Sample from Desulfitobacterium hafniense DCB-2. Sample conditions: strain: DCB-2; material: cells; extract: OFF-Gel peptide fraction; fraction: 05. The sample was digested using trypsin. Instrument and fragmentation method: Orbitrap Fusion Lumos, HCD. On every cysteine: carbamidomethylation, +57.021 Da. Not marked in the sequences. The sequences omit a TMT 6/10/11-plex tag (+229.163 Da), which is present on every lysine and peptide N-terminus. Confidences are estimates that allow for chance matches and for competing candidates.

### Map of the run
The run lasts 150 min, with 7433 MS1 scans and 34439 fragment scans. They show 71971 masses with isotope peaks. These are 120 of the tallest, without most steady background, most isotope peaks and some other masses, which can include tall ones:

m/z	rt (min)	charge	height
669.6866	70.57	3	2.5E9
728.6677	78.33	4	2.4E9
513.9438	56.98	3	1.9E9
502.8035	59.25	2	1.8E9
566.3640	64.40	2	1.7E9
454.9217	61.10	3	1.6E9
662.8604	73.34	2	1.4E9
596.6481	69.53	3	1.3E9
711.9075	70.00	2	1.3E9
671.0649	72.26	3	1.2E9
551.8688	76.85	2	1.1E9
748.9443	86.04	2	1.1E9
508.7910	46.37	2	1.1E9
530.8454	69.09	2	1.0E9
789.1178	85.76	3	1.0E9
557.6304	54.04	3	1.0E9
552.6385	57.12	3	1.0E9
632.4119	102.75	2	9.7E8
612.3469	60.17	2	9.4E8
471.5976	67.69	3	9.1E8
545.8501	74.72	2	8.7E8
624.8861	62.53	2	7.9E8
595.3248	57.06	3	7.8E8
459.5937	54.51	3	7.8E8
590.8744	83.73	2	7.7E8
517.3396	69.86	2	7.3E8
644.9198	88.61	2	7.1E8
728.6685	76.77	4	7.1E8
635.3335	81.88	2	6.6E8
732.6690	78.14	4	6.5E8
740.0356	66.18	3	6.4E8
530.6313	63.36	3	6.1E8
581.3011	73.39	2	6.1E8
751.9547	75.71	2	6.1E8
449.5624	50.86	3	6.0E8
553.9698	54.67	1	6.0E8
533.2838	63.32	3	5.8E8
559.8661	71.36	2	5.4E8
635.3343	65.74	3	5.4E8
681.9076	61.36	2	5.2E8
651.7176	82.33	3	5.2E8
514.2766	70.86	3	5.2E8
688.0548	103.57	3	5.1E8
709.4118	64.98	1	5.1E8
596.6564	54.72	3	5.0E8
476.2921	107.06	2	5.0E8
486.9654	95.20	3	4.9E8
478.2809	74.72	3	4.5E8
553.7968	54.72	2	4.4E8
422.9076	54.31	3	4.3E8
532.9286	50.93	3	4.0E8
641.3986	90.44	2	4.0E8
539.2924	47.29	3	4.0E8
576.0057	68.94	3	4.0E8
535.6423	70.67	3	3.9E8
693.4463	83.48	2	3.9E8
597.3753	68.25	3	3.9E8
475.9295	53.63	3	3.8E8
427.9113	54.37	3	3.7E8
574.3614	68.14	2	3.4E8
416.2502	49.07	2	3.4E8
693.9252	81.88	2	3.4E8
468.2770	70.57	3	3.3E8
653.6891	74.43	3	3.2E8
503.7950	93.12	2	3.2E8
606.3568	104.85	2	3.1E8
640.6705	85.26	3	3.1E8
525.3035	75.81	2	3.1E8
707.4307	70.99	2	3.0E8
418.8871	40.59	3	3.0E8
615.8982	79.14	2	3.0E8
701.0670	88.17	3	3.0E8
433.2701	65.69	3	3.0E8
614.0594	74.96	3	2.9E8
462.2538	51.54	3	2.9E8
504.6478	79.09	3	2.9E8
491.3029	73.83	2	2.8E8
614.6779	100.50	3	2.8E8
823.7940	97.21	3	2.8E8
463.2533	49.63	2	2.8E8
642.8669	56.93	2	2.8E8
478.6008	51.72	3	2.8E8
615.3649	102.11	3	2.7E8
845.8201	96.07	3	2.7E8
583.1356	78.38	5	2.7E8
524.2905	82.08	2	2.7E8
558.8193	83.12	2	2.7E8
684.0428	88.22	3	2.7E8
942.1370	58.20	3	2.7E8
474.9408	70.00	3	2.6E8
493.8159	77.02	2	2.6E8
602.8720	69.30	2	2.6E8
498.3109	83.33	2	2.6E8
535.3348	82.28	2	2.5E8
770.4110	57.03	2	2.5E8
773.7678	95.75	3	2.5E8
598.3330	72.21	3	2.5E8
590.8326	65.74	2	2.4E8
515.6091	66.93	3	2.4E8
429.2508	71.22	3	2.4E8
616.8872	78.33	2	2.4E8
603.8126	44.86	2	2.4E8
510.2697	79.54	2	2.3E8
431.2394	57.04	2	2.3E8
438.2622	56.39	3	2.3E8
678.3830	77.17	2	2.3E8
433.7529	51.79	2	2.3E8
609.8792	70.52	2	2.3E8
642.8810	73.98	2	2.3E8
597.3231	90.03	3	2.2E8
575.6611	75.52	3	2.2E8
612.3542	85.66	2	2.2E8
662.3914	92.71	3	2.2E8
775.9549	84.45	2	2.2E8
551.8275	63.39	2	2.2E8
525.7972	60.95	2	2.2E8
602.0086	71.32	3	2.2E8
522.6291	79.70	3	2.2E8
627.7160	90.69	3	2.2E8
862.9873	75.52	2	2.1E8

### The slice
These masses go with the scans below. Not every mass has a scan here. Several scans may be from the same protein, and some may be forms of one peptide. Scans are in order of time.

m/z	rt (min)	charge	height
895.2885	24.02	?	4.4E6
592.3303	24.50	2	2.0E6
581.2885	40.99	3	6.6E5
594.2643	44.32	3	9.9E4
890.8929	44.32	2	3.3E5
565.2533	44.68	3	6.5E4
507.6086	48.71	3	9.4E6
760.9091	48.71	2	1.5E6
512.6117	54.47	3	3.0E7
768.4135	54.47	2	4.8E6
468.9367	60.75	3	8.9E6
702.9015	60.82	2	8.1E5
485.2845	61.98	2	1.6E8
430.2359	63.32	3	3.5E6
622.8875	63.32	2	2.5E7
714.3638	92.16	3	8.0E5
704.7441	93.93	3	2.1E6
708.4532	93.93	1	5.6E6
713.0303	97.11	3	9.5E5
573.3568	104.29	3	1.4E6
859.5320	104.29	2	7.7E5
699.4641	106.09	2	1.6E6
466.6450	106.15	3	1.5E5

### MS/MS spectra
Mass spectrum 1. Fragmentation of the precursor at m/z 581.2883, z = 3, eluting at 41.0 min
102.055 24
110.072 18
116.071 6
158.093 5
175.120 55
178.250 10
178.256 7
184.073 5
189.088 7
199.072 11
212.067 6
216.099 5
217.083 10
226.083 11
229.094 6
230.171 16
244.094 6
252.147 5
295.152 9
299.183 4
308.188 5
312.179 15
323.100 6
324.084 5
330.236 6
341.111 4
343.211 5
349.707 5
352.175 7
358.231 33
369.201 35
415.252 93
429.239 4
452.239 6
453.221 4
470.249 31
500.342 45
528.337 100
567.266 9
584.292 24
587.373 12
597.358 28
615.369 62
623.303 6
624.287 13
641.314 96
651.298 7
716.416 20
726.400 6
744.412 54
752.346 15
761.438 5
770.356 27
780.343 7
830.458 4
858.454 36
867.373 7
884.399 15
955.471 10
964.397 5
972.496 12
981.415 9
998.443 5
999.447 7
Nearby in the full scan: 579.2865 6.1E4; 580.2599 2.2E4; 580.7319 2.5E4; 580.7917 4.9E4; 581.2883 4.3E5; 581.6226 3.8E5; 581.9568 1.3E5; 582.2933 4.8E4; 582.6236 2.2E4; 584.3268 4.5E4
Assigned peaks:
y1 +R	175.120
y2 +H	312.179
y3 +G	369.201
y4 +T	470.249
y5 +N	584.292
y6 +G	641.314
y7 +E	770.356
y8 +N	884.399
y9 +N	998.443
b1 +Q	358.231
b2 +G	415.252
b3 +L	528.337
b4 +S	615.369
b5 +E	744.412
b6 +N	858.454
b7 +N	972.496
y1-17	158.093
y2-17	295.152
y3-17	352.175
y4-18	452.239
y4-17	453.221
y5-17	567.266
y6-18	623.303
y6-17	624.287
y7-18	752.346
y8-17	867.373
y9-17	981.415
b4-18	597.358
b5-18	726.400
b7-17	955.471
a1	330.236
a3	500.342
a4	587.373
a5	716.416
a6	830.458
int. SE-28	189.088
int. SE-18	199.072
int. NT	216.099
int. SE	217.083
int. EN-18	226.083
int. NN	229.094
int. EN	244.094
imm E	102.055
imm H	110.072
cleaved tag	230.171
Assignment: QGLSENNEGNTGHR
Match confidence: high
Next best: none found
Protein: Molybdopterin oxidoreductase (Dhaf_1628, B8FPE9)

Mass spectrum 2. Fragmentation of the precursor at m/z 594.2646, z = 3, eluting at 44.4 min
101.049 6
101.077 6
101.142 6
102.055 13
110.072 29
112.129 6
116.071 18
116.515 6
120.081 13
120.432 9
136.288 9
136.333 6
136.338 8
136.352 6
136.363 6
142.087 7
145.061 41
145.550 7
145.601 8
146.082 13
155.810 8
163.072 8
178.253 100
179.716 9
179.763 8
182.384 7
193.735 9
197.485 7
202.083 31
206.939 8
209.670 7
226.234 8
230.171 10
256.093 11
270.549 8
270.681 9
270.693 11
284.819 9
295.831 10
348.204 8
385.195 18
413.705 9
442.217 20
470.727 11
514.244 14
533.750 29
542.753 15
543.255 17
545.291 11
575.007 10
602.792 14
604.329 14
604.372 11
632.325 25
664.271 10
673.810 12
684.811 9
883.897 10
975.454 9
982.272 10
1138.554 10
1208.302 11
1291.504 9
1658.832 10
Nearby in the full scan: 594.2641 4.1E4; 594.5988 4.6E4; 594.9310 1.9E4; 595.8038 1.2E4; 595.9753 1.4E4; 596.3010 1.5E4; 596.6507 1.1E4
Assigned peaks:
y2 +GS	163.072
b5	545.291
b6 +S	632.325
b7^2+ +H	385.195
b8^2+ +G	413.705
b9^2+ +G	442.217
b10^2+ +G	470.727
b11^2+ +S	514.244
b12^2+ +G	542.753
y2-18	145.061
y3-18	202.083
b12-18^2+	533.750
a6	604.329
imm E	102.055
imm H	110.072
imm F	120.081
cleaved tag	230.171
b12^2+ 13C	543.255
Assignment: GGSGGSHGGGSGFGGESGGS
Match confidence: fairly high
Next best: none found
Protein: Keratin, type I cytoskeletal 9 (KRT9, P35527, Homo sapiens) (or a close relative), a common contaminant

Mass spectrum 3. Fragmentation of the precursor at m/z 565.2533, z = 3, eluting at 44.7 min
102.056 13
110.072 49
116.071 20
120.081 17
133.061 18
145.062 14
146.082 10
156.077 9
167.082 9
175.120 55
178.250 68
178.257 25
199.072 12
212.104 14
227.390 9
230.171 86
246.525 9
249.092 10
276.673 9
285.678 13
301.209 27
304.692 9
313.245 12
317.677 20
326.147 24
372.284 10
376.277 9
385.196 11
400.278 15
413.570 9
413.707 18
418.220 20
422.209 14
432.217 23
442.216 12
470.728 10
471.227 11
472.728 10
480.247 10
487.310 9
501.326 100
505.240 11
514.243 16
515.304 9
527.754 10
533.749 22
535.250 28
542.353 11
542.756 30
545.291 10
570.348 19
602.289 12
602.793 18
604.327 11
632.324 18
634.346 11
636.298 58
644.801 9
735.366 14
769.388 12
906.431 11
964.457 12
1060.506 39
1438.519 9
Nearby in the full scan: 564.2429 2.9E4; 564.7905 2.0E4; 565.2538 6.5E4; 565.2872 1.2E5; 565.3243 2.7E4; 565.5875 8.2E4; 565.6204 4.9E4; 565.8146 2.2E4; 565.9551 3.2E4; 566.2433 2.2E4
Against scan 2, this peptide measures about 87.03 Da lighter. The peaks in common include scan 2's b5, b6, b7^2+, b8^2+, b9^2+, b10^2+, b11^2+ and b12^2+.
Assigned peaks:
y2 +GG	133.061
b5	545.291
b6 +S	632.324
b7 +H	769.388
b7^2+	385.196
b8^2+ +G	413.707
b9^2+ +G	442.216
b10^2+ +G	470.728
b11^2+ +S	514.243
b12^2+ +G	542.756
b14^2+ +FG	644.801
b11-18^2+	505.240
b12-18^2+	533.749
a6	604.327
imm E	102.056
imm H	110.072
imm F	120.081
cleaved tag	230.171
b10^2+ 13C	471.227
Assignment: GGSGGSHGGGSGFGGESGG
Match confidence: high
Next best: none found
Protein: Keratin, type I cytoskeletal 9 (KRT9, P35527, Homo sapiens) (or a close relative), a common contaminant

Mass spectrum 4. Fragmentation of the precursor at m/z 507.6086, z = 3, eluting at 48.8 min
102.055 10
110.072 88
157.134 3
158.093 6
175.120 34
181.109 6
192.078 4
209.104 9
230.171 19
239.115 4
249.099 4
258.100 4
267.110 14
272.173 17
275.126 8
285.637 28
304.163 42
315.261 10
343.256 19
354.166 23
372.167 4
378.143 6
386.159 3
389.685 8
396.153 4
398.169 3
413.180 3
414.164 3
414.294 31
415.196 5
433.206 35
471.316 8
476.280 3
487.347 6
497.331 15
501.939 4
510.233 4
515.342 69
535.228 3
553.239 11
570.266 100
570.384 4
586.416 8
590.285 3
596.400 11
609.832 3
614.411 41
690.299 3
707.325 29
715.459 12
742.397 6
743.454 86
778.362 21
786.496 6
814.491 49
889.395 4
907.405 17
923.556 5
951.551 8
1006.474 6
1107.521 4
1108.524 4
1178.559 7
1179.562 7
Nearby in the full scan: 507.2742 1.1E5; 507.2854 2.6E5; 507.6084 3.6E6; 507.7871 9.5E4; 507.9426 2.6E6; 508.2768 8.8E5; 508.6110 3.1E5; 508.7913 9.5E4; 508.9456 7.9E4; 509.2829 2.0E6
Assigned peaks:
y1 +R	175.120
y2 +E	304.163
y3 +Q(+0.98)	433.206
y4 +H	570.266
y4^2+	285.637
y5 +H	707.325
y5^2+	354.166
y6 +A	778.362
y6^2+	389.685
y7 +E	907.405
y8 +V	1006.474
y9 +T	1107.521
y10 +A	1178.559
b1 +I	343.256
b2 +A	414.294
b3 +T	515.342
b4 +V	614.411
b5 +E	743.454
b6 +A	814.491
b7 +H	951.551
b7^2+	476.280
y1-17	158.093
y3-18	415.196
y4-17	553.239
y5-17	690.299
y7-18	889.395
b3-18	497.331
b4-18	596.400
a1	315.261
a3	487.347
a4	586.416
a5	715.459
a6	786.496
a7	923.556
int. AH-28	181.109
int. AH	209.104
int. HQ(+0.98)-28	239.115
int. HQ(+0.98)	267.110
int. HH	275.126
int. HQ(+0.98)E-18	378.143
int. HQ(+0.98)E	396.153
imm E	102.055
imm H	110.072
cleaved tag	230.171
y9 13C	1108.524
y10 13C	1179.562
Assignment: IATVEAHHQ(+0.98)ER
Match confidence: high
Next best: none found
Protein: Rubrerythrin (Dhaf_0382, B8G1S6)

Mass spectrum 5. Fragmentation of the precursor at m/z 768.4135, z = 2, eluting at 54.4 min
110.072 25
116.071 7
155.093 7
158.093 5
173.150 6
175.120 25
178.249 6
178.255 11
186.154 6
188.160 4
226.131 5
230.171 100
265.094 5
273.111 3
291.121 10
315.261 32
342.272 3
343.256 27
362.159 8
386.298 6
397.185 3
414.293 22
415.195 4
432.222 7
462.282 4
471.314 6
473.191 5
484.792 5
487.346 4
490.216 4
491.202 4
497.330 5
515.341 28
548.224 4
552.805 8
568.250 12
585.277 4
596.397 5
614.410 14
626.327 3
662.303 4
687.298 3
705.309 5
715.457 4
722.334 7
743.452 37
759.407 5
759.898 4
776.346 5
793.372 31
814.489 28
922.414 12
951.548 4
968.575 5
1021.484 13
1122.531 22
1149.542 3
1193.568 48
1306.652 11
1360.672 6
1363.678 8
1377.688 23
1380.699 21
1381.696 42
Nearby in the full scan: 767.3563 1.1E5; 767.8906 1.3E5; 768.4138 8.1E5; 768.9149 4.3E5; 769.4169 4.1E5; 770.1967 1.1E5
Against scan 4, the neutral mass is about 15.01 Da heavier. Recurring here: that scan's b1, b2, b3, b4, b5, b6, b7 and y1. Shifted by that mass, divided by the ion's charge: scan 4's y4 to 585.277, y5 to 722.334, y6 to 793.372, y6^2+ to 397.185, y7 to 922.414.
Assigned peaks:
y1 +R	175.120
y3 +QE	432.222
y4 +H(+15.99)	585.277
y5 +H	722.334
y6 +A	793.372
y6^2+	397.185
y7 +E	922.414
y8 +V	1021.484
y9 +T	1122.531
y10 +A	1193.568
b1 +I	343.256
b2 +A	414.293
b3 +T	515.341
b4 +V	614.410
b5 +E	743.452
b6 +A	814.489
b7 +H	951.548
b8^2+ +H(+15.99)	552.805
y1-17	158.093
y3-17	415.195
y4-17	568.250
y5-17	705.309
y6-17	776.346
b3-18	497.330
b4-18	596.397
a1	315.261
a2	386.298
a3	487.346
a5	715.457
precursor-18^2+	759.407
precursor-17^2+	759.898
int. HH(+15.99)	291.121
int. AHH(+15.99)	362.159
int. AHH(+15.99)Q	490.216
int. EAHH(+15.99)	491.202
int. HH(+15.99)QE	548.224
imm H	110.072
cleaved tag	230.171
Assignment: IATVEAHH(+15.99)QER
Match confidence: fairly high
Next best: none found
Protein: Rubrerythrin (Dhaf_0382, B8G1S6)

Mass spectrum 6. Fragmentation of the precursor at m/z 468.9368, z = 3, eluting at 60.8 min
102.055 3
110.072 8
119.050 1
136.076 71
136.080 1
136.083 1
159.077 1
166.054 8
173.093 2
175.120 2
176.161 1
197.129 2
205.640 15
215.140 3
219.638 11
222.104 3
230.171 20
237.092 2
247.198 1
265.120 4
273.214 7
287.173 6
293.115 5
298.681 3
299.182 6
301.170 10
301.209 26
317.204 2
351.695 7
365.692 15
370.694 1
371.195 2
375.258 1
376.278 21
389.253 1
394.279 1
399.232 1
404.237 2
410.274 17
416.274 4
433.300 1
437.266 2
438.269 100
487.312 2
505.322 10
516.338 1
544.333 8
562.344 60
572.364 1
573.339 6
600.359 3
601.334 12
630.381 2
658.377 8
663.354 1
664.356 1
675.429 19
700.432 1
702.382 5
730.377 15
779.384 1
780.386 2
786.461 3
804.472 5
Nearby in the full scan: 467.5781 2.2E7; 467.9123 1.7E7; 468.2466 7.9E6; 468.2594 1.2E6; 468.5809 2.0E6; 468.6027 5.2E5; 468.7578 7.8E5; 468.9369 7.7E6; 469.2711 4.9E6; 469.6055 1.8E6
Assigned peaks:
y1 +K	376.278
y2 +E	505.322
y3 +G	562.344
y4 +I	675.429
y5 +E	804.472
b1 +A	301.209
b2 +H	438.269
b2^2+	219.638
b3 +Y	601.334
b3^2+	301.170
b4 +E	730.377
b4^2+	365.692
y2-18	487.312
y3-18	544.333
y5-18	786.461
a1	273.214
a2	410.274
a3	573.339
a4	702.382
int. YE-28	265.120
int. YE	293.115
imm E	102.055
imm H	110.072
imm Y	136.076
cleaved tag	230.171
Assignment: AHYEIGEK
Match confidence: high
Next best: none found
Protein: Serine--tRNA ligase (serS, B8FXX3)

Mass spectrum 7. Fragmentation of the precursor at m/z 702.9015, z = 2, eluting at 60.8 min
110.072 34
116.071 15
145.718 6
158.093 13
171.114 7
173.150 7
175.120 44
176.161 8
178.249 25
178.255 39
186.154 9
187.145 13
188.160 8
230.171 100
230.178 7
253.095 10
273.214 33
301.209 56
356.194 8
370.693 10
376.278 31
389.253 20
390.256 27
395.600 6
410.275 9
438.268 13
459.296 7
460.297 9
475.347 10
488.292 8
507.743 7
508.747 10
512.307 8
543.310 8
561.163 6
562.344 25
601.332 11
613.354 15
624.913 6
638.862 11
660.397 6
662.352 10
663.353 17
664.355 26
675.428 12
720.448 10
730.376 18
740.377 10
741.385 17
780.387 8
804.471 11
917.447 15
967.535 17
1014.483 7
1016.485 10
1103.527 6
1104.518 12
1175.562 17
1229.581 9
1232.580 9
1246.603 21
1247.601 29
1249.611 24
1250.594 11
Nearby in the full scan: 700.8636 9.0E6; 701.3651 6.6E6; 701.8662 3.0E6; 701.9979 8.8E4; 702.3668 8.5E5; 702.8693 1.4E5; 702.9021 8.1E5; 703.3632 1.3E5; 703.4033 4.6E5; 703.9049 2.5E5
The same neutral mass as scan 6, in a different charge state and at about the same time. The peaks in common include that scan's b1, b2, b3, b4, y1, y3, y4 and y5.
Assigned peaks:
y1 +K	376.278
y3 +GE	562.344
y4 +I	675.428
y5 +E	804.471
y6 +Y	967.535
b1 +A	301.209
b2 +H	438.268
b3 +Y	601.332
b4 +E	730.376
y2-17	488.292
a1	273.214
a2	410.275
imm H	110.072
cleaved tag	230.171
Assignment: AHYEIGEK
Match confidence: high
Next best: none found
Protein: Serine--tRNA ligase (serS, B8FXX3)

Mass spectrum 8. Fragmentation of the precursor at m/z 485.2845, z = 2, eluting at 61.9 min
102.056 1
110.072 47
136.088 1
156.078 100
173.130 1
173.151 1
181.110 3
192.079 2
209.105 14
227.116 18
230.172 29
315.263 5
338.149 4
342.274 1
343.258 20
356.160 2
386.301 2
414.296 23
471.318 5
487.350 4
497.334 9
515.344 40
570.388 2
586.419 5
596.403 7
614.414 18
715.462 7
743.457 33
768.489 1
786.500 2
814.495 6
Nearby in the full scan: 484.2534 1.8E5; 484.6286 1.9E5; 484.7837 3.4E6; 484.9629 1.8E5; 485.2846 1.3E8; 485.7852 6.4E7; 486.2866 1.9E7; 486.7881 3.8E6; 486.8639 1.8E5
Relative to scan 4, the neutral mass is about 551.25 Da lighter. Recurring here: that scan's b1, b2, b3, b4, b5 and b6. Moved by the same mass: that scan's y5 to 156.078 (y1 here), y6 to 227.116 (y2 here), y7 to 356.160 (y3 here).
Assigned peaks:
y1 +H	156.078
y2 +A	227.116
y3 +E	356.160
b1 +I	343.258
b2 +A	414.296
b3 +T	515.344
b4 +V	614.414
b5 +E	743.457
b6 +A	814.495
y2-18	209.105
y3-18	338.149
b3-18	497.334
b4-18	596.403
a1	315.263
a2	386.301
a3	487.350
a4	586.419
a5	715.462
a6	786.500
imm E	102.056
imm H	110.072
cleaved tag	230.172
Assignment: IATVEAH
Match confidence: high
Next best: none found
Protein: Rubrerythrin (Dhaf_0382, B8G1S6)

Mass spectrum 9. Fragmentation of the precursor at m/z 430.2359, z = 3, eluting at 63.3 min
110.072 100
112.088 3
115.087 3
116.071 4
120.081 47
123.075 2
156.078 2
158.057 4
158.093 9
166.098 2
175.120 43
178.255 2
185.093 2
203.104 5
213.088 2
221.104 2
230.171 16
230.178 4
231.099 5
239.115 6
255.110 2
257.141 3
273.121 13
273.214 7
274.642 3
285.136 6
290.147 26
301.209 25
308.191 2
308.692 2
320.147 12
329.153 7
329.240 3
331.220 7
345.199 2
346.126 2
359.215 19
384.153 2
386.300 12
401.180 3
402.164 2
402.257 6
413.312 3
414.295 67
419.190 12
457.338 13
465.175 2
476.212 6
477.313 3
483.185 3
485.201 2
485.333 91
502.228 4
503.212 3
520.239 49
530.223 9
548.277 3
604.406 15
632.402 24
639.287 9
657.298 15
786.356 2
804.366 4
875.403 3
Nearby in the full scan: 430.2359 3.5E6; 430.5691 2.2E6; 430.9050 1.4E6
Assigned peaks:
y1 +R	175.120
y2 +D	290.147
y3 +E	419.190
y4 +T	520.239
y5 +H	657.298
y5^2+	329.153
y6 +F	804.366
y7 +A	875.403
b1 +A	301.209
b2 +L	414.295
b3 +A	485.333
b4 +F	632.402
y1-17	158.093
y2-17	273.121
y3-18	401.180
y3-17	402.164
y4-18	502.228
y4-17	503.212
y5-18	639.287
y5-18^2+	320.147
y6-18	786.356
a1	273.214
a2	386.300
a3	457.338
a4	604.406
int. TE-28	203.104
int. TE-18	213.088
int. HT-18	221.104
int. TE	231.099
int. HT	239.115
int. FH-28	257.141
int. FH	285.136
int. TED	346.126
int. HTED	483.185
imm H	110.072
imm R-17	112.088
imm F	120.081
cleaved tag	230.171
Assignment: ALAFHTEDR
Match confidence: high
Next best: none found
Protein: short-chain-enoyl-CoA hydratase (Dhaf_2856, B8FXG0)

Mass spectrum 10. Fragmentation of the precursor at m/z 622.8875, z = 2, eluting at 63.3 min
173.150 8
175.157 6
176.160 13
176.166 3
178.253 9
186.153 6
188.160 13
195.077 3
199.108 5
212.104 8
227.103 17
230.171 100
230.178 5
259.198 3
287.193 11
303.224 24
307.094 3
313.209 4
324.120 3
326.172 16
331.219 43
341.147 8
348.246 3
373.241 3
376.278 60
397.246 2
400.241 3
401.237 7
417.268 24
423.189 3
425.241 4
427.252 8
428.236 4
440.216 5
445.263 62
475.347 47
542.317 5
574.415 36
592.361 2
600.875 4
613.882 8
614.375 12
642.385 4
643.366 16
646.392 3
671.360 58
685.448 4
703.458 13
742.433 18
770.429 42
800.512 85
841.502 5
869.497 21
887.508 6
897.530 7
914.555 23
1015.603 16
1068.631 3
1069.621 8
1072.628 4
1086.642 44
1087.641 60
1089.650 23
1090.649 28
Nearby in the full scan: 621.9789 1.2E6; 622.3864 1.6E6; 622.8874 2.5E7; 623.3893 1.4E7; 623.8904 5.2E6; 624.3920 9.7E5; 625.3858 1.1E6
Assigned peaks:
y1 +K	376.278
y2 +V	475.347
y3 +V	574.415
y4 +E	703.458
y5 +P	800.512
y6 +N	914.555
b1 +T	331.219
b2 +N	445.263
b3 +P	542.317
b4 +E	671.360
b5 +V	770.429
b6 +V	869.497
y4-18	685.448
y6-17	897.530
b2-18	427.252
b2-17	428.236
a1	303.224
a2	417.268
a4	643.366
a5	742.433
a6	841.502
precursor-18^2+	613.882
precursor-17^2+	614.375
int. PE-28	199.108
int. NP	212.104
int. PE	227.103
int. PEV	326.172
int. NPE	341.147
int. PEVV	425.241
int. NPEV	440.216
cleaved tag	230.171
Assignment: TNPEVVK
Match confidence: high
Next best: none found
Protein: Serine--tRNA ligase (serS, B8FXX3)

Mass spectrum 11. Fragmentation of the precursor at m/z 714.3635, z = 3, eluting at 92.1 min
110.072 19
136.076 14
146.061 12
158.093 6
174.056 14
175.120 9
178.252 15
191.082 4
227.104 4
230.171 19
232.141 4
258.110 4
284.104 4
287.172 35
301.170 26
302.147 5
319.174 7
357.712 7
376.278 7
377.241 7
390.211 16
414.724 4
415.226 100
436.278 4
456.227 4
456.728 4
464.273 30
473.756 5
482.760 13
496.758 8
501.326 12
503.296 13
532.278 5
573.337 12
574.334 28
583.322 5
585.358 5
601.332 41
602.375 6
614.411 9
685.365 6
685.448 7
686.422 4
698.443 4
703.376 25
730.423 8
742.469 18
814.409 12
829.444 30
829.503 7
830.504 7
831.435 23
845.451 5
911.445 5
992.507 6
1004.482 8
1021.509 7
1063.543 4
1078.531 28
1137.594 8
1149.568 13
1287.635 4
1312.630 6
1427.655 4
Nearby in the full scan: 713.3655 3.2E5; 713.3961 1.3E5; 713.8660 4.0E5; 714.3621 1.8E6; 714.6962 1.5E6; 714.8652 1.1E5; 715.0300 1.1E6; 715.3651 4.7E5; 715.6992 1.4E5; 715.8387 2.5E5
Assigned peaks:
y1 +R	175.120
y2 +G	232.141
y3 +S	319.174
y4 +A	390.211
y5 +L	503.296
y6 +A	574.334
y7 +E	703.376
y8 +Q	831.435
y9 +W(+3.99)	1021.509
y10 +G	1078.531
y11 +A	1149.568
y12 +Y	1312.630
y13 +D	1427.655
b1 +F	377.241
b2 +S	464.273
b3 +H	601.332
b3^2+	301.170
b4^2+ +L	357.712
b5 +D	829.444
b5^2+	415.226
b6 +Y	992.507
b6^2+	496.758
b7 +A	1063.543
b7^2+	532.278
y1-17	158.093
y3-17	302.147
y7-18	685.365
y8-17	814.409
y9-17	1004.482
b3-18	583.322
a2	436.278
a3	573.337
int. QE	258.110
imm H	110.072
imm Y	136.076
cleaved tag	230.171
Assignment: FSHLDYAGW(+3.99)QEALASGR
Match confidence: fairly high
Next best: none found
Protein: 4-diphosphocytidyl-2-C-methyl-D-erythritol kinase (ispE, B8FY51)

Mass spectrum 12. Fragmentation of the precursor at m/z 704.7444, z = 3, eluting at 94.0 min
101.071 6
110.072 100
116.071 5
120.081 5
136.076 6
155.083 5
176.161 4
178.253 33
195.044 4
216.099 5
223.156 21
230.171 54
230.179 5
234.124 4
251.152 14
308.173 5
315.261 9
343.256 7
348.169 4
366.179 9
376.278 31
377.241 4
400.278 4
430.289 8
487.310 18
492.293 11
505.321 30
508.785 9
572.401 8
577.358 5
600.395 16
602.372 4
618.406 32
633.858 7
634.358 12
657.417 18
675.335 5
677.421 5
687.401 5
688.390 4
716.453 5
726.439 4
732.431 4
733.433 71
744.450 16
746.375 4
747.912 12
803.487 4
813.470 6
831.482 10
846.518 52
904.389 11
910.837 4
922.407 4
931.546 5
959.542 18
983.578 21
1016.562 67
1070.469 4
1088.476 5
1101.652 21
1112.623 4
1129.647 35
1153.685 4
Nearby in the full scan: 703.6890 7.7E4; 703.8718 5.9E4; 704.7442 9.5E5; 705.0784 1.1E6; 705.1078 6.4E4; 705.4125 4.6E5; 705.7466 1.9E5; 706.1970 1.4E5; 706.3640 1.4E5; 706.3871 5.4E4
Assigned peaks:
y1 +K	376.278
y2 +E	505.321
y3 +I	618.406
y4 +D	733.433
y5 +I	846.518
y6 +H	983.578
y6^2+	492.293
y8 +GI	1153.685
b1 +L	343.256
b2 +S	430.289
b3 +G	487.310
b4 +L	600.395
b5 +G	657.417
b6 +S	744.450
b7 +S	831.482
b8 +Q	959.542
b9 +G	1016.562
b10 +I	1129.647
b11^2+ +H	633.858
b13^2+ +ID	747.912
b6-18	726.439
b10-17	1112.623
a1	315.261
a4	572.401
a6	716.453
a7	803.487
a8	931.546
a10	1101.652
int. SQ	216.099
int. IH-28	223.156
int. IH	251.152
int. GIH	308.173
int. HID	366.179
imm Q	101.071
imm H	110.072
cleaved tag	230.171
Assignment: LSGLGSSQGIHIDIEK
Match confidence: high
Next best: none found
Protein: 4-diphosphocytidyl-2-C-methyl-D-erythritol kinase (ispE, B8FY51)

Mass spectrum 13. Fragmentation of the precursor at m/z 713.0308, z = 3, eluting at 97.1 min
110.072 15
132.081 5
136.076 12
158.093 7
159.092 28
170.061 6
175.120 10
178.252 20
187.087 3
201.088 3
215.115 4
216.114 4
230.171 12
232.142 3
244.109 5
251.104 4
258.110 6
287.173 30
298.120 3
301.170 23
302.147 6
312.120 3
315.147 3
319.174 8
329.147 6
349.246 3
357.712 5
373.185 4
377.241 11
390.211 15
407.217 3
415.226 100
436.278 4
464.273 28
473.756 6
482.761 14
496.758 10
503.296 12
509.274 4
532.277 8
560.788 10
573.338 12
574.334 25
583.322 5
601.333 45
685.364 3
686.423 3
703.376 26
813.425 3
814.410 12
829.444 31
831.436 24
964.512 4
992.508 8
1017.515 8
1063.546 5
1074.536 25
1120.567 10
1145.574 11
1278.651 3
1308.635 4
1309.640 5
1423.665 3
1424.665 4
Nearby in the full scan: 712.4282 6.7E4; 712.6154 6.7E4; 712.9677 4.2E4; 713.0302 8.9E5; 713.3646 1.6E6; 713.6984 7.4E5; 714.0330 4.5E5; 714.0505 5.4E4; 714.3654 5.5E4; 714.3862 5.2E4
Compared with scan 11, this peptide measures about 4.00 Da lighter. The peaks in common include that scan's y1, y2, y3, y4, y5, y6, y7 and y8. Moved by the same mass: scan 11's y9 to 1017.515, y10 to 1074.536, y11 to 1145.574, y12 to 1308.635, y13 to 1423.665.
Assigned peaks:
y1 +R	175.120
y2 +G	232.142
y3 +S	319.174
y4 +A	390.211
y5 +L	503.296
y6 +A	574.334
y7 +E	703.376
y8 +Q	831.436
y9 +W	1017.515
y10 +G	1074.536
y11 +A	1145.574
y12 +Y	1308.635
y13 +D	1423.665
b1 +F	377.241
b2 +S	464.273
b3 +H	601.333
b3^2+	301.170
b4^2+ +L	357.712
b5 +D	829.444
b5^2+	415.226
b6 +Y	992.508
b6^2+	496.758
b7 +A	1063.546
b7^2+	532.277
b8 +G	1120.567
b8^2+	560.788
y1-17	158.093
y2-17	215.115
y3-17	302.147
y4-17	373.185
y7-18	685.364
y8-18	813.425
y8-17	814.410
y8-18^2+	407.217
b3-18	583.322
a1	349.246
a2	436.278
a3	573.338
a6	964.512
int. EA	201.088
int. GW-28	216.114
int. GW	244.109
int. QE	258.110
int. WQ	315.147
int. QEA	329.147
imm H	110.072
imm Y	136.076
imm W	159.092
cleaved tag	230.171
y12 13C	1309.640
y13 13C	1424.665
Assignment: FSHLDYAGWQEALASGR
Match confidence: high
Next best: none found
Protein: 4-diphosphocytidyl-2-C-methyl-D-erythritol kinase (ispE, B8FY51)

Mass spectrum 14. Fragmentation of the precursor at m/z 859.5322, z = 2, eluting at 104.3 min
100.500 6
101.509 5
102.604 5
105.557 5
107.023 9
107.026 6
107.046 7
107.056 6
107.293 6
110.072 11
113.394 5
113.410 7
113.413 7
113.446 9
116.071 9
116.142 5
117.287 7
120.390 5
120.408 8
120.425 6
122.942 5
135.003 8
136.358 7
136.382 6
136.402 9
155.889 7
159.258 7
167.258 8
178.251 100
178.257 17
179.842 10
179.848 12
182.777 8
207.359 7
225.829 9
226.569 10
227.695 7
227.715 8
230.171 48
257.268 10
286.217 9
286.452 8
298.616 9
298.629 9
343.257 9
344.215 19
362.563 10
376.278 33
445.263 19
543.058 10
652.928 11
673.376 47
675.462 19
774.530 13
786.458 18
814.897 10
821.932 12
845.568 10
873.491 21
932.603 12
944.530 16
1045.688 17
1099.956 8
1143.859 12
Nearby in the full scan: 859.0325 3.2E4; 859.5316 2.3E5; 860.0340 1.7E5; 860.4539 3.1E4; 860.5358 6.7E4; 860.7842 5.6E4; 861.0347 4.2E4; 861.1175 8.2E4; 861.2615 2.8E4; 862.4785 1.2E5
Assigned peaks:
y1 +K	376.278
y4 +SLV	675.462
y5 +V	774.530
y6 +A	845.568
y7 +S	932.603
y8 +L	1045.688
b1 +N	344.215
b2 +T	445.263
b4 +LD	673.376
b5 +L	786.458
b6 +S	873.491
b7 +A	944.530
cleaved tag	230.171
Assignment: NTLDLSAVSLVK
Match confidence: high
Next best: none found
Protein: Phospho-2-dehydro-3-deoxyheptonate aldolase (Dhaf_1152, B8G0Z6)

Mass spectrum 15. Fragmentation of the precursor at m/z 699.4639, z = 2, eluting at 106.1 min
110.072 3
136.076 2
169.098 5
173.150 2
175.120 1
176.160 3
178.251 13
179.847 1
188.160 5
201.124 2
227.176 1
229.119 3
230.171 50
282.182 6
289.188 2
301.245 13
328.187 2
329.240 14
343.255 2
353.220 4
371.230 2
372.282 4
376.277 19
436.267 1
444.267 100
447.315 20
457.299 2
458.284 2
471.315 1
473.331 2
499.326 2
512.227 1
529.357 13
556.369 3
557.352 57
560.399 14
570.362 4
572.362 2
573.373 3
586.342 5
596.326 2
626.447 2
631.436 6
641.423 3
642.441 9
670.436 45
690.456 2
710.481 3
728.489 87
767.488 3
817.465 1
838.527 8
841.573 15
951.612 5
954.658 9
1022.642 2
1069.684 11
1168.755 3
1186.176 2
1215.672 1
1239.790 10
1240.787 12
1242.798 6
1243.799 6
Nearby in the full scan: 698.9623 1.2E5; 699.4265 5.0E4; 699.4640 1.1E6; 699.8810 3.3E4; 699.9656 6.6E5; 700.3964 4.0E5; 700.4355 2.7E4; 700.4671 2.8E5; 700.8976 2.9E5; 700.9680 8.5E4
Assigned peaks:
y1 +K	376.277
y2 +A	447.315
y3 +L	560.399
y4 +A	631.436
y5 +P	728.489
y6 +I	841.573
y7 +I	954.658
y8 +D	1069.684
b1 +V	329.240
b2 +D	444.267
b3 +I	557.352
b4 +I	670.436
b5 +P	767.488
b6 +A	838.527
b7 +L	951.612
b8 +A	1022.642
a1	301.245
a3	529.357
a4	642.441
precursor-18^2+	690.456
int. PA	169.098
int. DI-28	201.124
int. II	227.176
int. DI	229.119
int. IPA	282.182
int. PALA	353.220
cleaved tag	230.171
Assignment: VDIIPALAK
Match confidence: high
Next best: none found
Protein: Phospho-2-dehydro-3-deoxyheptonate aldolase (Dhaf_1152, B8G0Z6)

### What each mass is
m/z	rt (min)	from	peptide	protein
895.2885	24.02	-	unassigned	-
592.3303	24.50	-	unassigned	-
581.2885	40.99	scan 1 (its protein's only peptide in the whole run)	QGLSENNEGNTGHR	Molybdopterin oxidoreductase (B8FPE9) (rests on one peptide)
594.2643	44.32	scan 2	GGSGGSHGGGSGFGGESGGS	KRT9 of Homo sapiens (or a close relative), a contaminant
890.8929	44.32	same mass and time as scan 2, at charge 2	GGSGGSHGGGSGFGGESGGS	KRT9 of Homo sapiens (or a close relative), a contaminant
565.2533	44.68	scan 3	GGSGGSHGGGSGFGGESGG	KRT9 of Homo sapiens (or a close relative), a contaminant
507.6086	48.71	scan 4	IATVEAHHQ(+0.98)ER	Rubrerythrin (B8G1S6)
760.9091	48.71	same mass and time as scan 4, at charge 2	IATVEAHHQ(+0.98)ER	Rubrerythrin (B8G1S6)
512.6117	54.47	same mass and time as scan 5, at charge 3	IATVEAHH(+15.99)QER	Rubrerythrin (B8G1S6)
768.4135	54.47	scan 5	IATVEAHH(+15.99)QER	Rubrerythrin (B8G1S6)
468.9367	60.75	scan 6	AHYEIGEK	serS
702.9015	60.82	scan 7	AHYEIGEK	serS
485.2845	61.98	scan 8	IATVEAH	Rubrerythrin (B8G1S6)
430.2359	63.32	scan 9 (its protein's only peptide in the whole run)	ALAFHTEDR	short-chain-enoyl-CoA hydratase (B8FXG0) (rests on one peptide)
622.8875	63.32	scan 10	TNPEVVK	serS
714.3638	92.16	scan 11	FSHLDYAGW(+3.99)QEALASGR	ispE
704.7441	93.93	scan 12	LSGLGSSQGIHIDIEK	ispE
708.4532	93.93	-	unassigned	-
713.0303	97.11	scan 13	FSHLDYAGWQEALASGR	ispE
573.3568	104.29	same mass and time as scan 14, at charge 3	NTLDLSAVSLVK	Phospho-2-dehydro-3-deoxyheptonate aldolase (B8G0Z6)
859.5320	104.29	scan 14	NTLDLSAVSLVK	Phospho-2-dehydro-3-deoxyheptonate aldolase (B8G0Z6)
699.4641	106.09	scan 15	VDIIPALAK	Phospho-2-dehydro-3-deoxyheptonate aldolase (B8G0Z6)
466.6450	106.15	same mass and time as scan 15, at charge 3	VDIIPALAK	Phospho-2-dehydro-3-deoxyheptonate aldolase (B8G0Z6)

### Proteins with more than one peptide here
- Scans 2 and 3: 2 peptides of Keratin, type I cytoskeletal 9 (KRT9, P35527, Homo sapiens), a common contaminant. These scans cover residues 580-599 of its 623 residues.
- Scans 4, 5 and 8: 2 peptides of Rubrerythrin (Dhaf_0382, B8G1S6). These scans cover residues 127-137 of its 194 residues.
- Scans 6, 7 and 10: 2 peptides of Serine--tRNA ligase (serS, B8FXX3). These scans cover residues 9-15 and 138-145 of its 421 residues.
- Scans 11, 12 and 13: 2 peptides of 4-diphosphocytidyl-2-C-methyl-D-erythritol kinase (ispE, B8FY51). These scans cover residues 75-90 and 189-205 of its 290 residues.
- Scans 14 and 15: 2 peptides of Phospho-2-dehydro-3-deoxyheptonate aldolase (Dhaf_1152, B8G0Z6). These scans cover residues 180-191 and 209-217 of its 275 residues.